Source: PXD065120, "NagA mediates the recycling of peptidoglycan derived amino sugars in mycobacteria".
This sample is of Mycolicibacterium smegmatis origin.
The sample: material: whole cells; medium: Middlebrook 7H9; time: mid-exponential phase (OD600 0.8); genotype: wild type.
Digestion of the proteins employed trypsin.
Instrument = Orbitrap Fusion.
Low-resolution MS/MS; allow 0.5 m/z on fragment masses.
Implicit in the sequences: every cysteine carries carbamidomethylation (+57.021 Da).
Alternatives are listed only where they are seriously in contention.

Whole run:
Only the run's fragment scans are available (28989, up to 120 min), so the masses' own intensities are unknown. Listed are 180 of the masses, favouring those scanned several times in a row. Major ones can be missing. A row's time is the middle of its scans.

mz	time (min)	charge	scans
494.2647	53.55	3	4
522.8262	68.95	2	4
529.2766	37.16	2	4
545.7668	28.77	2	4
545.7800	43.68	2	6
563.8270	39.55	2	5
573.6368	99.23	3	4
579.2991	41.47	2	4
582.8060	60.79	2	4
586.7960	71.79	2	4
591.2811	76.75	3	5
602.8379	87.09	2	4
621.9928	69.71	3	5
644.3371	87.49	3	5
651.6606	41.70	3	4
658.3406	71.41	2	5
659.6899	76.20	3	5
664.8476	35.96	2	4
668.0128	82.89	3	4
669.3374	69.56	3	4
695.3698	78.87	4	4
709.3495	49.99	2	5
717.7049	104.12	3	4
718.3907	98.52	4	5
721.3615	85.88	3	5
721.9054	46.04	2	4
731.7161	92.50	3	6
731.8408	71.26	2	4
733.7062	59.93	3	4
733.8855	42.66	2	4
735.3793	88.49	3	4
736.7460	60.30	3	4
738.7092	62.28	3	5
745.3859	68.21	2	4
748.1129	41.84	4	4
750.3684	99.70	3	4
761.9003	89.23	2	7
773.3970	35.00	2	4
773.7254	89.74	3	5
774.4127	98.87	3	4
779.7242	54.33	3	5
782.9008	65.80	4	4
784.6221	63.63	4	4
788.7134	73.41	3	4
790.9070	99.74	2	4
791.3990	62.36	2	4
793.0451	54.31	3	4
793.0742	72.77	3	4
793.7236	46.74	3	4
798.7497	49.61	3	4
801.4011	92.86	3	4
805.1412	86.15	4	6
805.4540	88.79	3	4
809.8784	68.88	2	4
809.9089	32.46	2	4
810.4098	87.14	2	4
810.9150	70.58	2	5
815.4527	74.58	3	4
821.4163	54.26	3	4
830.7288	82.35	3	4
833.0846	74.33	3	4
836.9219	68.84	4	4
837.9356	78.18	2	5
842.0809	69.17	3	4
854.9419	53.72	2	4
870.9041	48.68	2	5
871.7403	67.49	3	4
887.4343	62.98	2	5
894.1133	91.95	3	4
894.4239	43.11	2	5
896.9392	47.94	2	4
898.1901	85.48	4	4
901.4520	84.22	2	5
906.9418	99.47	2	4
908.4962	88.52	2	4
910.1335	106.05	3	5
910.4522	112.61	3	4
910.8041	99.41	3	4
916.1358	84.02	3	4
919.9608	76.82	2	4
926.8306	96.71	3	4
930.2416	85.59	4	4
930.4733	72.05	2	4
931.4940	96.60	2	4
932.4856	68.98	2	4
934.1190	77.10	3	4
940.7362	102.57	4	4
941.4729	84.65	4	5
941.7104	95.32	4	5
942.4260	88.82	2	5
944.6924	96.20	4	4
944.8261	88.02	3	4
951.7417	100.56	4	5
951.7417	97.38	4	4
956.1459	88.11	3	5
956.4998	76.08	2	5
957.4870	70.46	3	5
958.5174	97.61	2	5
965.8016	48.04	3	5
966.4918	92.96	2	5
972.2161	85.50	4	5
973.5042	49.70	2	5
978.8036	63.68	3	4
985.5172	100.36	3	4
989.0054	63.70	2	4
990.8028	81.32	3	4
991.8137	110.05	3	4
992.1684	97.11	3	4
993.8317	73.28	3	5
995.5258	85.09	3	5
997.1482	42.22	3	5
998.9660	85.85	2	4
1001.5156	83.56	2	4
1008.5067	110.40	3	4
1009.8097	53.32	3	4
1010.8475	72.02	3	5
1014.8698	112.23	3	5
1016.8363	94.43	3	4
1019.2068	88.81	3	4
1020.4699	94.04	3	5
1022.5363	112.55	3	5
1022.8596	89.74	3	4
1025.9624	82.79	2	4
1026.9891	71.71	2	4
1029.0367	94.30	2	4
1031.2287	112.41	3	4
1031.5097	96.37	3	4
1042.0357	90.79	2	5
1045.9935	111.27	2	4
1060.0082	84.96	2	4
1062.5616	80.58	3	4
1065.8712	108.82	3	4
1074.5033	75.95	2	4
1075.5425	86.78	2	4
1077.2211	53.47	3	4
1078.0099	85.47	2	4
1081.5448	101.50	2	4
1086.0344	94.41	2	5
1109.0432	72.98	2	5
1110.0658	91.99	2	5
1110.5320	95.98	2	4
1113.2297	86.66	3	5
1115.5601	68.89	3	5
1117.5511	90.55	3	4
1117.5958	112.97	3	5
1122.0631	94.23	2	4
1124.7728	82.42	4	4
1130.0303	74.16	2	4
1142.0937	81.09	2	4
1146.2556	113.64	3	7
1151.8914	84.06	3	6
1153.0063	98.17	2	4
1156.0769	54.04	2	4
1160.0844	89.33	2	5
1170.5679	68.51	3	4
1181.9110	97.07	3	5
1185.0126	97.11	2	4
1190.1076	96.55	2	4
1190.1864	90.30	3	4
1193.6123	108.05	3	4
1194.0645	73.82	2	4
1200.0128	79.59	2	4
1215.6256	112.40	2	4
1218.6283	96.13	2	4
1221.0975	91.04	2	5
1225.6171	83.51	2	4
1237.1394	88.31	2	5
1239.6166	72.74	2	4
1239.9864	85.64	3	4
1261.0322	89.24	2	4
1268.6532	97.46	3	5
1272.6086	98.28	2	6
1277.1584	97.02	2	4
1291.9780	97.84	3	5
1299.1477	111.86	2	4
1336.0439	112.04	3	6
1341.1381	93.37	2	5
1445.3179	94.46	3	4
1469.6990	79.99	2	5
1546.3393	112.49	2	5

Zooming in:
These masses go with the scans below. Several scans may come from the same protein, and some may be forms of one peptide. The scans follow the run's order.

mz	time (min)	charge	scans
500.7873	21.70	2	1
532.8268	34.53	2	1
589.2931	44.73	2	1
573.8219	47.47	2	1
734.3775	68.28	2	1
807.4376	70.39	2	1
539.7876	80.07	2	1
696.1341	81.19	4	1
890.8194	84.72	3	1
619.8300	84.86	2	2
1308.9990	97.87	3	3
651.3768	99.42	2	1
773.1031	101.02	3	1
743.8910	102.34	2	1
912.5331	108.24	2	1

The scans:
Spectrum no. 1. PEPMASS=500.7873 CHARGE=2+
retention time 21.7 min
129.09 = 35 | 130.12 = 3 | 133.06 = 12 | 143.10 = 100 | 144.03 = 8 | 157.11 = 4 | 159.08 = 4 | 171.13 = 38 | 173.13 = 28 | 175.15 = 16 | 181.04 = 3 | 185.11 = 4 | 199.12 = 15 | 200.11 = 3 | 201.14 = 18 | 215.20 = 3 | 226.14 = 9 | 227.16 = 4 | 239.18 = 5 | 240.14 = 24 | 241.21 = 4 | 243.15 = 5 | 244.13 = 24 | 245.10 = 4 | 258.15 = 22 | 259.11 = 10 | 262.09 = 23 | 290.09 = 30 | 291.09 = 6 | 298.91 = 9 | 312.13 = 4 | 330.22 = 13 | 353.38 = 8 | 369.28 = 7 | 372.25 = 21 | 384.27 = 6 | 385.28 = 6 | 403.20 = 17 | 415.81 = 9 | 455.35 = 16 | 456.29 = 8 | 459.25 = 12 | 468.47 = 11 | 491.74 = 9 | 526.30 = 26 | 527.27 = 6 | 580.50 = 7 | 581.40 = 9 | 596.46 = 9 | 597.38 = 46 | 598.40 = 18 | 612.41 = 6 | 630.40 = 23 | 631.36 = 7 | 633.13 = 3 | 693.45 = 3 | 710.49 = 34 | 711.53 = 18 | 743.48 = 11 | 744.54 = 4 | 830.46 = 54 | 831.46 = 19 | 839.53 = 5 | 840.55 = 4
Peptide: AVSLEEKPK
P(correct): 0.99
Could also be: none
From: Glucose-1-phosphate thymidylyltransferase (rmlA, A0QPF9)
Peaks accounted for: 129.09: y1-18 | 143.10: a2 | 171.13: b2 | 226.14: y2-18 | 240.14: b3-18 | 244.13: y2 | 258.15: b3 | 372.25: y3 | 415.81: y7^2 | 491.74: p-18^2 | 612.41: y5-18 | 630.40: y5 | 631.36: y5 13C | 743.48: y6 | 744.54: y6 13C | 830.46: y7 | 831.46: y7 13C

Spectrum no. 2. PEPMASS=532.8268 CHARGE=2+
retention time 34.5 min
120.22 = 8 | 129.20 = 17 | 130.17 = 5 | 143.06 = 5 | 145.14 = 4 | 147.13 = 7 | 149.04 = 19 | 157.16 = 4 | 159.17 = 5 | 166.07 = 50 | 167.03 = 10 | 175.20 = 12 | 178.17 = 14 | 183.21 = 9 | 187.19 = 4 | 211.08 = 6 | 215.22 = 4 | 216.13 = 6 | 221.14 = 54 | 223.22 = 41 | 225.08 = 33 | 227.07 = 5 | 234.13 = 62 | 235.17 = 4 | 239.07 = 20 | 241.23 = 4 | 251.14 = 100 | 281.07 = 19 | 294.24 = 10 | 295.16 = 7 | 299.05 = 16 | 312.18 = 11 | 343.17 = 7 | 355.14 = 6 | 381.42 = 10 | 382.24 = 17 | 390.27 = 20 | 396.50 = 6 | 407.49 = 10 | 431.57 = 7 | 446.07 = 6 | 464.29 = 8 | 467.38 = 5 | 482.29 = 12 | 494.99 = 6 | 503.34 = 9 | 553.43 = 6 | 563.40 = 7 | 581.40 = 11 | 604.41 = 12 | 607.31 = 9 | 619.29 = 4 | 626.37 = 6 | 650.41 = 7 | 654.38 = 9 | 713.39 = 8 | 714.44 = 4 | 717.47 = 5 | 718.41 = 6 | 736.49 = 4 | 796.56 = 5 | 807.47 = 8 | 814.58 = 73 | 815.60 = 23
Peptide: LHPLTIGVSK
P(correct): 0.99
Could also be: none
From: Glucose-1-phosphate thymidylyltransferase (rmlA, A0QPF9)
Peaks accounted for: 129.20: y1-18 | 147.13: y1 | 216.13: y2-18 | 223.22: a2 | 234.13: y2 | 251.14: b2 | 390.27: y4 | 503.34: y5 | 604.41: y6 | 717.47: y7 | 796.56: y8-18 | 814.58: y8 | 815.60: y8 13C

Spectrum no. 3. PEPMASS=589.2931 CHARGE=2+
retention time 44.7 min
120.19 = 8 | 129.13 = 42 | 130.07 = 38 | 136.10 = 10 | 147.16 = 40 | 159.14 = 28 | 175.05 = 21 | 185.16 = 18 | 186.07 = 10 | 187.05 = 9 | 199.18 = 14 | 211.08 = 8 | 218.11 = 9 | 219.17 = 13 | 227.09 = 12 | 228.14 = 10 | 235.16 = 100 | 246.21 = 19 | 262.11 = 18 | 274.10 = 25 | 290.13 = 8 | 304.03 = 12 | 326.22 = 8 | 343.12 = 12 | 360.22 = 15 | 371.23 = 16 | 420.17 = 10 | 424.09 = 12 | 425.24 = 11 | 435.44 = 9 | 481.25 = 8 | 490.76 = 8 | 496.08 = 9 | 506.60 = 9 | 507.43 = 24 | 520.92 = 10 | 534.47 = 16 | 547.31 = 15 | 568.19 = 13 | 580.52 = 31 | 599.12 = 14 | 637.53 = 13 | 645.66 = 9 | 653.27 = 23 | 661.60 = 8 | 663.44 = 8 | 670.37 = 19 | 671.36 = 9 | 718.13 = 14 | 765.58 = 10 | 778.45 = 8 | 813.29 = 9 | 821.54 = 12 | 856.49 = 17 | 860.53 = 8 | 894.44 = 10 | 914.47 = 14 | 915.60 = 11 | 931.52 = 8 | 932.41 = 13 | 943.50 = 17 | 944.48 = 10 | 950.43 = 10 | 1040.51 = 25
Peptide: HPSWYFNVK
P(correct): 0.99
Could also be: none
From: Nitroreductase (MSMEG_2027, A0QU01)
Peaks accounted for: 120.19: imm F | 129.13: y1-18 | 136.10: imm Y | 147.16: y1 | 159.14: imm W | 235.16: b2 | 246.21: y2 | 360.22: y3 | 507.43: y4 or b8-18^2 | 520.92: y8^2 | 580.52: p-18^2 | 653.27: b5-18 | 670.37: y5 | 856.49: y6 | 914.47: b7-18 | 932.41: b7 | 943.50: y7 | 944.48: y7 13C | 1040.51: y8

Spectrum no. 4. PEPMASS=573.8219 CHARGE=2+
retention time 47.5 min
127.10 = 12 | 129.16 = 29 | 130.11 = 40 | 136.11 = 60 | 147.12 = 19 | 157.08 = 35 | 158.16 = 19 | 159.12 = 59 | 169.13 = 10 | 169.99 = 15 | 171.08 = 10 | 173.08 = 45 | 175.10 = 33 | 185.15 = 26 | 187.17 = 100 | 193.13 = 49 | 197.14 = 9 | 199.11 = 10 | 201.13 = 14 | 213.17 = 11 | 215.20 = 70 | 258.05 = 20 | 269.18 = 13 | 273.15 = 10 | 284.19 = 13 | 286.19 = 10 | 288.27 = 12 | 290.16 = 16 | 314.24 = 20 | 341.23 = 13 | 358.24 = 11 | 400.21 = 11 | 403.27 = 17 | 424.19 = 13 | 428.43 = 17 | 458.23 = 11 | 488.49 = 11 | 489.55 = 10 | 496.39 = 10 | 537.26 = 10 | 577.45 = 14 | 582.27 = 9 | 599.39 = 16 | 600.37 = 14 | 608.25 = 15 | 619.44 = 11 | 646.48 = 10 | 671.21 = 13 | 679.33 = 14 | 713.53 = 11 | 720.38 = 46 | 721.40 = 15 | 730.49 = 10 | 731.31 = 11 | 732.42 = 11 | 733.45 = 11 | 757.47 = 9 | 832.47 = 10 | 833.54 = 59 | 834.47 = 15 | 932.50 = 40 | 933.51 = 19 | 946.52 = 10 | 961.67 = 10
Peptide: TLVLTTDVER
P(correct): 0.99
Could also be: none
From: TobH protein (MSMEG_1835, A0QTG7)
Peaks accounted for: 157.08: y1-18 | 175.10: y1 | 187.17: a2 | 197.14: b2-18 | 215.20: b2 | 286.19: a3 or y2-18 | 314.24: b3 | 403.27: y3 | 619.44: y5 | 720.38: y6 | 721.40: y6 13C | 833.54: y7 | 834.47: y7 13C | 932.50: y8 | 933.51: y8 13C

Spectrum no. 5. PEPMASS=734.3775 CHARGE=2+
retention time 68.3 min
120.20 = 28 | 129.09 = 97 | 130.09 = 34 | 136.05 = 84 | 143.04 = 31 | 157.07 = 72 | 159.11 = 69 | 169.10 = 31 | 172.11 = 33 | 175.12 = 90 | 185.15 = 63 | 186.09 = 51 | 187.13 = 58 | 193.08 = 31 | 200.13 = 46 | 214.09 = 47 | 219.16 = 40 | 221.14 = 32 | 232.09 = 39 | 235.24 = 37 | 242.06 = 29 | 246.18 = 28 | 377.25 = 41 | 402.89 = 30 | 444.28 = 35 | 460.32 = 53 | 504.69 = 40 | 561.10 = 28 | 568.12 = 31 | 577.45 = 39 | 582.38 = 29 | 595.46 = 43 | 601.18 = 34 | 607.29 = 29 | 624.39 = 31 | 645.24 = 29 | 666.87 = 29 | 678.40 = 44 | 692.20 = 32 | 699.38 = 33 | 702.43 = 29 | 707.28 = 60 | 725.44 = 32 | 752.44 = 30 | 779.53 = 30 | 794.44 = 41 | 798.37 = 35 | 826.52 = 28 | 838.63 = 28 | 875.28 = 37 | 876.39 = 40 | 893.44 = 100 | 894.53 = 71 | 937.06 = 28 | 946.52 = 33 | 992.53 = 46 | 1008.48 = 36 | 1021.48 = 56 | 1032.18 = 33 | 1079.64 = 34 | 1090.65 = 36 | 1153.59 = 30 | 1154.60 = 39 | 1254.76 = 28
Peptide: NVYVVVSGTDWTK
P(correct): 0.99
Could also be: none
From: Thioesterase superfamily (MSMEI_3454, I7G326)
Peaks accounted for: 129.09: y1-18 | 136.05: imm Y | 159.11: imm W | 214.09: b2 | 377.25: b3 | 707.28: y6 | 725.44: p-18^2 | 794.44: y7 | 893.44: y8 | 894.53: y8 13C | 992.53: y9 | 1254.76: y11

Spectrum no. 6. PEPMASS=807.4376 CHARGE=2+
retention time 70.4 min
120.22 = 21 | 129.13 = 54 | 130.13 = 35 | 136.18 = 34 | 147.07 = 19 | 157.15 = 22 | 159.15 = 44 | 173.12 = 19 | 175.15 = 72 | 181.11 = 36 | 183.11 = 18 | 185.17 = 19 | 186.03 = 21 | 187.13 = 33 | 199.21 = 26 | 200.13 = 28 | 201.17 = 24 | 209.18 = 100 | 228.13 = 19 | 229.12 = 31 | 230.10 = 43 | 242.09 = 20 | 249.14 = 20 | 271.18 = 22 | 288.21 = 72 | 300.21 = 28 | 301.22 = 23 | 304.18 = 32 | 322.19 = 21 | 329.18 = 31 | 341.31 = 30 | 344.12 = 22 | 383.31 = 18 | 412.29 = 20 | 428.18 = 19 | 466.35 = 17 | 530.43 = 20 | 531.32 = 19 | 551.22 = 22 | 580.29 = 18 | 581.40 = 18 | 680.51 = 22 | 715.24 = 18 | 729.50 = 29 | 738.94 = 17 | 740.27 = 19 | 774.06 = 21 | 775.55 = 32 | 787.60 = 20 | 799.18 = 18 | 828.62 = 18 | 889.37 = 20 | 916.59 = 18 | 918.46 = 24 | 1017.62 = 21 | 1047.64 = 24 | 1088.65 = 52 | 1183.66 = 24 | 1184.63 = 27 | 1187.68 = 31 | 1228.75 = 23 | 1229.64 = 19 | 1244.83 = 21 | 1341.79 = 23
Peptide: HAISGLTASM(+15.99)LLDLR
P(correct): 0.99
Could also be: none
From: Short-chain dehydrogenase/reductase SDR (MSMEG_2019, A0QTZ4)
Peaks accounted for: 157.15: y1-18 | 175.15: y1 | 181.11: a2 | 209.18: b2 | 271.18: y2-17 | 288.21: y2 | 304.18: b3-18 | 322.19: b3 | 466.35: b5 | 551.22: a6 | 680.51: b7 | 738.94: y14^2 | 916.59: y8-18 | 1017.62: y9-18

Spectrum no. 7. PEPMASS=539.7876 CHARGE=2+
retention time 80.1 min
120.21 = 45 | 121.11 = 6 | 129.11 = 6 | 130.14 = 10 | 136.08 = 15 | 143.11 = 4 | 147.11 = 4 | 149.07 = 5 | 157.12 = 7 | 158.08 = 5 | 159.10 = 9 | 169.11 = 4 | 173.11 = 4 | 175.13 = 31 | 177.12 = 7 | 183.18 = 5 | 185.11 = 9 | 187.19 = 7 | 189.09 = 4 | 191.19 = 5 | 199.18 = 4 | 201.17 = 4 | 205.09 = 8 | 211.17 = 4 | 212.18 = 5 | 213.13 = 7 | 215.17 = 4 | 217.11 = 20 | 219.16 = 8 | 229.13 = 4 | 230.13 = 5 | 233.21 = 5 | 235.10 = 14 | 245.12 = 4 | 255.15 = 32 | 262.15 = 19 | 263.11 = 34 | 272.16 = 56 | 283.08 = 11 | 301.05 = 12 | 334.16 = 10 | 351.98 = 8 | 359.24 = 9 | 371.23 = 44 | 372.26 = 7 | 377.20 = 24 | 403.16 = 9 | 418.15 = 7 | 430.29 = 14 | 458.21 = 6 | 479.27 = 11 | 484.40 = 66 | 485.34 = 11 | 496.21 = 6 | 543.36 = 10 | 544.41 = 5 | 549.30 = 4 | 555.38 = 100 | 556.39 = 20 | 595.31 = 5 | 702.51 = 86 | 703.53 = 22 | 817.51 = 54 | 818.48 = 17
Peptide: GGFDFAIVPR
P(correct): 0.99
Could also be: none
From: Thioesterase superfamily (MSMEI_3454, I7G326)
Peaks accounted for: 120.21: imm F | 157.12: y1-18 | 175.13: y1 | 255.15: y2-17 | 262.15: b3 | 272.16: y2 | 359.24: b4-18 | 371.23: y3 | 372.26: y3 13C | 377.20: b4 | 484.40: y4 | 485.34: y4 13C | 496.21: a5 | 555.38: y5 | 556.39: y5 13C | 595.31: b6 | 702.51: y6 | 703.53: y6 13C | 817.51: y7 | 818.48: y7 13C

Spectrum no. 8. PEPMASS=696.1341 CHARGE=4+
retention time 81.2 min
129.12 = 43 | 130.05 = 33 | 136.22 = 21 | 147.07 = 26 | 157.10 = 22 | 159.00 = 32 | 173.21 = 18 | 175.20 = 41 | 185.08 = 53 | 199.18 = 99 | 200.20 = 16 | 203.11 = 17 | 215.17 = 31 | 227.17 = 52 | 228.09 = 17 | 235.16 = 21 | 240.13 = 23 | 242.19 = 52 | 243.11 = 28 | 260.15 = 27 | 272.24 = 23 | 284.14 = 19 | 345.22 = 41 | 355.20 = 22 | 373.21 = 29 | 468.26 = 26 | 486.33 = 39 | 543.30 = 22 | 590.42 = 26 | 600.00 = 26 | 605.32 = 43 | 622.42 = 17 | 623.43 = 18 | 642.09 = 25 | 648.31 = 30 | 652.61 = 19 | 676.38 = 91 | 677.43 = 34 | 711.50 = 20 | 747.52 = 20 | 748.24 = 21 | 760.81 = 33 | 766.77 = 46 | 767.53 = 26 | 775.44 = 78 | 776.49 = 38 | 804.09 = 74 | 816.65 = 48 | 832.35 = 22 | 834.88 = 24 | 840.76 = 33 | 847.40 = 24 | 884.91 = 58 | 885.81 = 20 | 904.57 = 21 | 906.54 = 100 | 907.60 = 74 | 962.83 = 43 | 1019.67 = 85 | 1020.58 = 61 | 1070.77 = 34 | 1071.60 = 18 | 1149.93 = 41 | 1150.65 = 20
Peptide: ILEQGTTDGVHVLDRPIVLFTTTGAK
P(correct): 0.90
Could also be: none
From: Nitroreductase (MSMEG_2027, A0QU01)
Peaks accounted for: 129.12: y1-18 | 147.07: y1 | 199.18: a2 | 227.17: b2 | 642.09: y18^3 or b6 | 652.61: y12^2 | 766.77: y14^2 or y22^3 | 884.91: y16^2 | 962.83: y18^2 | 1070.77: y20^2 | 1149.93: y22^2

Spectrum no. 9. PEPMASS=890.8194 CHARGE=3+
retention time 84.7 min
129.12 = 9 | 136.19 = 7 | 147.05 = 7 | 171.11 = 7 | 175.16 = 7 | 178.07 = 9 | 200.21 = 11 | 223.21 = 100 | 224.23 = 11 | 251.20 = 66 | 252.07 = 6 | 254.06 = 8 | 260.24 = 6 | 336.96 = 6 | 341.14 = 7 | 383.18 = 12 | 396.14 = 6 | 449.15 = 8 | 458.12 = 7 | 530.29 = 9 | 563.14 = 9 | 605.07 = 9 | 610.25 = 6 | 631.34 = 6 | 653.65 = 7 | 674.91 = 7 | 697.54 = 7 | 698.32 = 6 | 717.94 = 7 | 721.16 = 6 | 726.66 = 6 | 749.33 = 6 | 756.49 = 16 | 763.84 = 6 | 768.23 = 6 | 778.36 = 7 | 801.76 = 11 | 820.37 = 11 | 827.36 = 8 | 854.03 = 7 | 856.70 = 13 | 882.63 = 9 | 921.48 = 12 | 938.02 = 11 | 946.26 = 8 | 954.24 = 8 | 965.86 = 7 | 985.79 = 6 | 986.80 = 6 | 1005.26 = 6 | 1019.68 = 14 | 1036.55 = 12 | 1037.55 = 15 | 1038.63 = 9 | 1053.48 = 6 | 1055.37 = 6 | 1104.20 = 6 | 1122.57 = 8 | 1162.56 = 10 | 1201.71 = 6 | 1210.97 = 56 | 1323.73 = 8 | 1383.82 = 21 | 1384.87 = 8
Peptide: HIPGVEFTGIVHPGLMGTAPSAGLLAK
P(correct): 0.98
Could also be: none
From: Formamidase (MSMEI_4264, I7FH52)
Peaks accounted for: 129.12: y1-18 | 147.05: y1 | 200.21: y2-18 | 223.21: a2 | 251.20: b2 | 756.49: y8 | 827.36: y9 | 946.26: y20^2 | 985.79: y11 | 1019.68: y21^2 | 1162.56: y24^2 | 1201.71: y25-18^2 | 1210.97: y25^2 | 1383.82: y15

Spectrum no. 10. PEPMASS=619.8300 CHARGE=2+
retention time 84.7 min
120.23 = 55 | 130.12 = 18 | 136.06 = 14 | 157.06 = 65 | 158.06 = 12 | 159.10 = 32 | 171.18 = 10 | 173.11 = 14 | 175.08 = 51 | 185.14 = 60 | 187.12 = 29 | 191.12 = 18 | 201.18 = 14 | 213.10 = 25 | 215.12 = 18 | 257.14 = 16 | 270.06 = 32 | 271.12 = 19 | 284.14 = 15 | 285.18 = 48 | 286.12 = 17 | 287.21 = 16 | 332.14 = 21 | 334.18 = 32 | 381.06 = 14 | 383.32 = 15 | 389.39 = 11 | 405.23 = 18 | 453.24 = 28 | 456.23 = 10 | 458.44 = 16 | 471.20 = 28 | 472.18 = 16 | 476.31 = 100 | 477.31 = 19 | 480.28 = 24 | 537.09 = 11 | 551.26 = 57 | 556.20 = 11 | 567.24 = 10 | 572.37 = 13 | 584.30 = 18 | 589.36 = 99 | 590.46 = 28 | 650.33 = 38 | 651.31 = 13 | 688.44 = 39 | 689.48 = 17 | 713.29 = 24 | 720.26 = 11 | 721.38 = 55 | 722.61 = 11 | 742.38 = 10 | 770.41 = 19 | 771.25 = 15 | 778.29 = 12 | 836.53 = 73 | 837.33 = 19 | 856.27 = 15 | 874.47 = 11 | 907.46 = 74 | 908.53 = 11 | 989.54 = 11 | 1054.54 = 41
Peptide: ALFADAVATFGR
P(correct): 0.99
Could also be: none
From: Short-chain dehydrogenase/reductase SDR (MSMEG_2019, A0QTZ4)
Peaks accounted for: 120.23: imm F | 157.06: a2 or y1-18 | 175.08: y1 | 185.14: b2 | 215.12: y2-17 | 332.14: b3 | 480.28: y4 | 551.26: y5 | 584.30: y11^2 | 589.36: b6 | 590.46: b6 13C | 650.33: y6 | 651.31: y6 13C | 688.44: b7 | 689.48: b7 13C | 721.38: y7 | 836.53: y8 | 907.46: y9 | 908.53: y9 13C | 989.54: b10-18 | 1054.54: y10

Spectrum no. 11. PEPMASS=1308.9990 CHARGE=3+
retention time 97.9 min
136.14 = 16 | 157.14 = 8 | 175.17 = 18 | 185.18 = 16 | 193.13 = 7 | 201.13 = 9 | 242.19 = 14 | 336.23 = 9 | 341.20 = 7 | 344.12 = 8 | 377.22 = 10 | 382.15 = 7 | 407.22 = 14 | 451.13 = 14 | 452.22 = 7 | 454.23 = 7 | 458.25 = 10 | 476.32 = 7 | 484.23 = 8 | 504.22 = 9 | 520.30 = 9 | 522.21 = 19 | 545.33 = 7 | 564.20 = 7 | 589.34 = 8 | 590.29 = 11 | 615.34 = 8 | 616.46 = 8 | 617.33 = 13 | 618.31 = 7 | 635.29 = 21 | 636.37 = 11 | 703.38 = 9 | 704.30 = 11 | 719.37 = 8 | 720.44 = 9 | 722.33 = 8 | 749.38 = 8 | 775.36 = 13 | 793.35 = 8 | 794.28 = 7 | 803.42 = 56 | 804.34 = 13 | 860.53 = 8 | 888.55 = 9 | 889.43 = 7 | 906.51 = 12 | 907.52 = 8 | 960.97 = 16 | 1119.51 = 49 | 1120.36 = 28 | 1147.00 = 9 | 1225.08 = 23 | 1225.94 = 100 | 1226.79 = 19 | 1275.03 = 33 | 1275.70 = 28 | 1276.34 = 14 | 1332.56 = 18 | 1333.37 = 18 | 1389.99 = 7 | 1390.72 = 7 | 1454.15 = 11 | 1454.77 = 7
Peptide: IAGYDDISAIGADDVPDSTETTLPAGRPEQQVAILAVR
P(correct): 0.90
Could also be: none
From: TobH protein (MSMEG_1835, A0QTG7)
Peaks accounted for: 136.14: imm Y | 157.14: a2 or y1-18 | 175.17: y1 | 185.18: b2 | 242.19: b3 | 377.22: a4 | 458.25: y4 | 520.30: b5 | 617.33: b6-18 | 618.31: b6-18 13C | 635.29: b6 | 636.37: b6 13C | 720.44: a7 | 803.42: y15^2 | 906.51: b9 | 907.52: b9 13C | 1119.51: y21^2 | 1225.08: y23^2 | 1275.03: y24^2 | 1332.56: y25^2 | 1389.99: y26^2 | 1454.15: y28^2

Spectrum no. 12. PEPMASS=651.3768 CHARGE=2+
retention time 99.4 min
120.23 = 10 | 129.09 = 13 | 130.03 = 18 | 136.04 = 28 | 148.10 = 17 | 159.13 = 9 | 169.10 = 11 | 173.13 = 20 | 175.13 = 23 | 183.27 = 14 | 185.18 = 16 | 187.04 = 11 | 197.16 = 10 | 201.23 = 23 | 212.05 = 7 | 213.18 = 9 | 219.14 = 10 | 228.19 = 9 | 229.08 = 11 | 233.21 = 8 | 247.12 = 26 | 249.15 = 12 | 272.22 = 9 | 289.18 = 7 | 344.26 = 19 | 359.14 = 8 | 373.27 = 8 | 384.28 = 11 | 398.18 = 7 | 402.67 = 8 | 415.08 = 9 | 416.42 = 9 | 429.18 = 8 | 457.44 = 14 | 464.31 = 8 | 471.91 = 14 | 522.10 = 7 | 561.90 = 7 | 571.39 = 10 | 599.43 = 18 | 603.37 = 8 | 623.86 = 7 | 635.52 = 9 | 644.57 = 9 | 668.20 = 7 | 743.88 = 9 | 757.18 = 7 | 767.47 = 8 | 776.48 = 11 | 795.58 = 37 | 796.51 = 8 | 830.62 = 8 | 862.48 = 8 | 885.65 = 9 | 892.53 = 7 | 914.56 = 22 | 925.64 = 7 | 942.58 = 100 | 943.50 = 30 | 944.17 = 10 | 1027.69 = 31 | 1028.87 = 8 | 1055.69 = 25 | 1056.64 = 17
Peptide: TDRLIPVFIVE
P(correct): 0.99
Could also be: none
From: Nitroreductase (MSMEG_2027, A0QU01)
Peaks accounted for: 120.23: imm F | 148.10: y1 | 247.12: y2 | 373.27: b3 | 571.39: a5 | 599.43: b5 | 767.47: a7 | 795.58: b7 | 796.51: b7 13C | 914.56: a8 | 925.64: b8-17 | 942.58: b8 | 943.50: b8 13C | 1027.69: a9 | 1055.69: b9 | 1056.64: b9 13C

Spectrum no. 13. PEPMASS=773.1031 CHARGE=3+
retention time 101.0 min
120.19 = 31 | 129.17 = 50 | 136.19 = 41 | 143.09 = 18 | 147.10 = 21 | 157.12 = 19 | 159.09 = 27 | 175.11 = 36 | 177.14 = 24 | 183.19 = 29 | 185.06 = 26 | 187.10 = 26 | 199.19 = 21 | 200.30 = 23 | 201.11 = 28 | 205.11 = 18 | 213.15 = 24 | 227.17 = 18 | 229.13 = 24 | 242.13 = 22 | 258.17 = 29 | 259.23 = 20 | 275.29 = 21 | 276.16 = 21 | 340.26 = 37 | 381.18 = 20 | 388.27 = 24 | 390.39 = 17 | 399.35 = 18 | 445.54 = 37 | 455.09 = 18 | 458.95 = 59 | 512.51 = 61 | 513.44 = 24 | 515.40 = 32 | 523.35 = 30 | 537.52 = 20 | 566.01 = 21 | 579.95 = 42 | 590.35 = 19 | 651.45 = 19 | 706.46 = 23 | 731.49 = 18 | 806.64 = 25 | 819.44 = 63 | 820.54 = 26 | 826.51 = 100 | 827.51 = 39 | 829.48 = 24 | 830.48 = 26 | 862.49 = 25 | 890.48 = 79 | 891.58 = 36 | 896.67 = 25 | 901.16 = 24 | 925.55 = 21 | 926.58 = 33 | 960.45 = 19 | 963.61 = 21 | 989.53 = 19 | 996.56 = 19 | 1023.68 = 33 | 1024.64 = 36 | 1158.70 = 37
Peptide: AVAHLVDLPLEVAVPSLTVM(+15.99)AR
P(correct): 0.90
Could also be: none
From: Short-chain dehydrogenase/reductase SDR (MSMEG_2019, A0QTZ4)
Peaks accounted for: 143.09: a2 | 157.12: y1-18 | 175.11: y1 | 229.13: y2-17 | 242.13: b3 | 458.95: b9^2 | 515.40: b10^2 | 579.95: b11^2 | 706.46: y6 or b7 | 806.64: y15^2 or b16^2 | 819.44: b8 | 820.54: b8 13C | 890.48: y8 | 891.58: y8 13C | 989.53: y9 | 1158.70: b11

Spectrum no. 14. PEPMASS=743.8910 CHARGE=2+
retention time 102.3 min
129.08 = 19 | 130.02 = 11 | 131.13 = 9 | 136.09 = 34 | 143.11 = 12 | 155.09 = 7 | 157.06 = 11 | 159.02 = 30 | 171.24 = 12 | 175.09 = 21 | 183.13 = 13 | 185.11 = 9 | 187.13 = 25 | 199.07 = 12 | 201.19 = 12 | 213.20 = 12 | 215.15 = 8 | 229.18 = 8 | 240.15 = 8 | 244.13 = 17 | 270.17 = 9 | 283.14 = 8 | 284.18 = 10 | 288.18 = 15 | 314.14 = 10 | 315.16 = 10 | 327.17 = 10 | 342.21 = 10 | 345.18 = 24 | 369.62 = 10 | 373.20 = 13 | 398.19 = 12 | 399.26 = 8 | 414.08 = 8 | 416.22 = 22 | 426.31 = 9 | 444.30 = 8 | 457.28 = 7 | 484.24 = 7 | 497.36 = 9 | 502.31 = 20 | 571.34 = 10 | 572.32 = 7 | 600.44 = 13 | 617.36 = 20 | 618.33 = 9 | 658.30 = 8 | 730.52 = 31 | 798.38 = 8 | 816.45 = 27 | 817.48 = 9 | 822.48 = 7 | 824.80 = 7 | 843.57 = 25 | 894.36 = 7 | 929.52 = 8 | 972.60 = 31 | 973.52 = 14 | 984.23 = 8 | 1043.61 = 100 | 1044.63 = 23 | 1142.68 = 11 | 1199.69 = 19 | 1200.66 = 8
Peptide: TGEGVAELLDEVVR
P(correct): 0.99
Could also be: none
From: Elongation factor 4 (lepA, I7G5I5)
Peaks accounted for: 157.06: y1-18 | 159.02: b2 | 175.09: y1 | 270.17: b3-18 | 288.18: b3 | 327.17: b4-18 | 345.18: b4 | 373.20: y3 | 416.22: a5 | 426.31: b5-18 | 444.30: b5 | 484.24: y4-18 | 497.36: b6-18 | 502.31: y4 | 617.36: y5 | 618.33: y5 13C | 730.52: y6 | 843.57: y7 | 972.60: y8 | 973.52: y8 13C | 1043.61: y9 | 1044.63: y9 13C | 1142.68: y10 | 1199.69: y11 | 1200.66: y11 13C

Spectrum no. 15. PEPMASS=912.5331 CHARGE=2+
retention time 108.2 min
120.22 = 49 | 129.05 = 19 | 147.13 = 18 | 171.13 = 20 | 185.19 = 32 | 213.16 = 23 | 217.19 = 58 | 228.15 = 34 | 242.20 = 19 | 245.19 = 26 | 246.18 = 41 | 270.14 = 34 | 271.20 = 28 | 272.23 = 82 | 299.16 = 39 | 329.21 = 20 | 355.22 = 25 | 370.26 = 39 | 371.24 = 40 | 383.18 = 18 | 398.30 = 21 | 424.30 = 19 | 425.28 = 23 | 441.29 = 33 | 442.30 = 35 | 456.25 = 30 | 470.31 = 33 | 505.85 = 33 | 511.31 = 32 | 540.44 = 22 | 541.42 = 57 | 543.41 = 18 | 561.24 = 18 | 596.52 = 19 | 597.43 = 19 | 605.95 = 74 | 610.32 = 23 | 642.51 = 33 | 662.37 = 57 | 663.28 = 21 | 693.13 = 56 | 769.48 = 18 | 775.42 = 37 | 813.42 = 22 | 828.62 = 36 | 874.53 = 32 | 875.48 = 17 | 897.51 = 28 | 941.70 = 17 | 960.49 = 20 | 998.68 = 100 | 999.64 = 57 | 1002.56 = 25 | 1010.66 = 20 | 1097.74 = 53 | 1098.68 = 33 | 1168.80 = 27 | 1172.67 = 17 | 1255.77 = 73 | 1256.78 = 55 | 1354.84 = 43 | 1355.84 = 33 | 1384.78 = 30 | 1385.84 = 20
Peptide: IAGEVVSAVGLADVLAALR
P(correct): 0.99
Could also be: none
From: TobH protein (MSMEG_1835, A0QTG7)
Peaks accounted for: 185.19: b2 | 242.20: b3 | 371.24: b4 | 442.30: a5 | 470.31: b5 | 540.44: y11-18^2 | 541.42: a6 | 543.41: y5 | 642.51: y6 | 828.62: y8 | 941.70: y9 | 998.68: y10 | 999.64: y10 13C | 1097.74: y11 | 1098.68: y11 13C | 1168.80: y12 | 1255.77: y13 | 1256.78: y13 13C | 1354.84: y14 | 1355.84: y14 13C

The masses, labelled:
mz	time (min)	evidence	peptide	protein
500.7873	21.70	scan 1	AVSLEEKPK	rmlA
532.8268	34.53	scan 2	LHPLTIGVSK	rmlA
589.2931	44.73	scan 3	HPSWYFNVK	Nitroreductase (A0QU01)
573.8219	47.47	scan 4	TLVLTTDVER	TobH protein (A0QTG7)
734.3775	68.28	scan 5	NVYVVVSGTDWTK	Thioesterase superfamily (I7G326)
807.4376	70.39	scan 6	HAISGLTASM(+15.99)LLDLR	Short-chain dehydrogenase/reductase SDR (A0QTZ4)
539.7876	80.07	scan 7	GGFDFAIVPR	Thioesterase superfamily (I7G326)
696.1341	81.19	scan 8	ILEQGTTDGVHVLDRPIVLFTTTGAK	Nitroreductase (A0QU01)
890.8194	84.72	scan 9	HIPGVEFTGIVHPGLMGTAPSAGLLAK	Formamidase (I7FH52)
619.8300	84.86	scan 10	ALFADAVATFGR	Short-chain dehydrogenase/reductase SDR (A0QTZ4)
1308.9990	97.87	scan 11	IAGYDDISAIGADDVPDSTETTLPAGRPEQQVAILAVR	TobH protein (A0QTG7)
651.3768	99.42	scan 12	TDRLIPVFIVE	Nitroreductase (A0QU01)
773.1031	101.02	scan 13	AVAHLVDLPLEVAVPSLTVM(+15.99)AR	Short-chain dehydrogenase/reductase SDR (A0QTZ4)
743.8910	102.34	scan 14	TGEGVAELLDEVVR	lepA
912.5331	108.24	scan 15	IAGEVVSAVGLADVLAALR	TobH protein (A0QTG7)

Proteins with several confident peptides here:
- Scans 1 and 2: 2 peptides of Glucose-1-phosphate thymidylyltransferase (rmlA, A0QPF9). These scans cover residues 14-23 and 153-161 of its 288 residues.
- Scans 3, 8 and 12: 3 peptides of Nitroreductase (MSMEG_2027, A0QU01). These scans cover residues 19-44, 74-82 and 130-140 of its 140 residues.
- Scans 4, 11 and 15: 3 peptides of TobH protein (MSMEG_1835, A0QTG7). These scans cover residues 248-266, 294-303 and 310-347 of its 360 residues.
- Scans 5 and 7: 2 peptides of Thioesterase superfamily (MSMEI_3454, I7G326). These scans cover residues 32-41 and 141-153 of its 176 residues.
- Scans 6, 10 and 13: 3 peptides of Short-chain dehydrogenase/reductase SDR (MSMEG_2019, A0QTZ4). These scans cover residues 67-78, 158-172 and 219-240 of its 248 residues.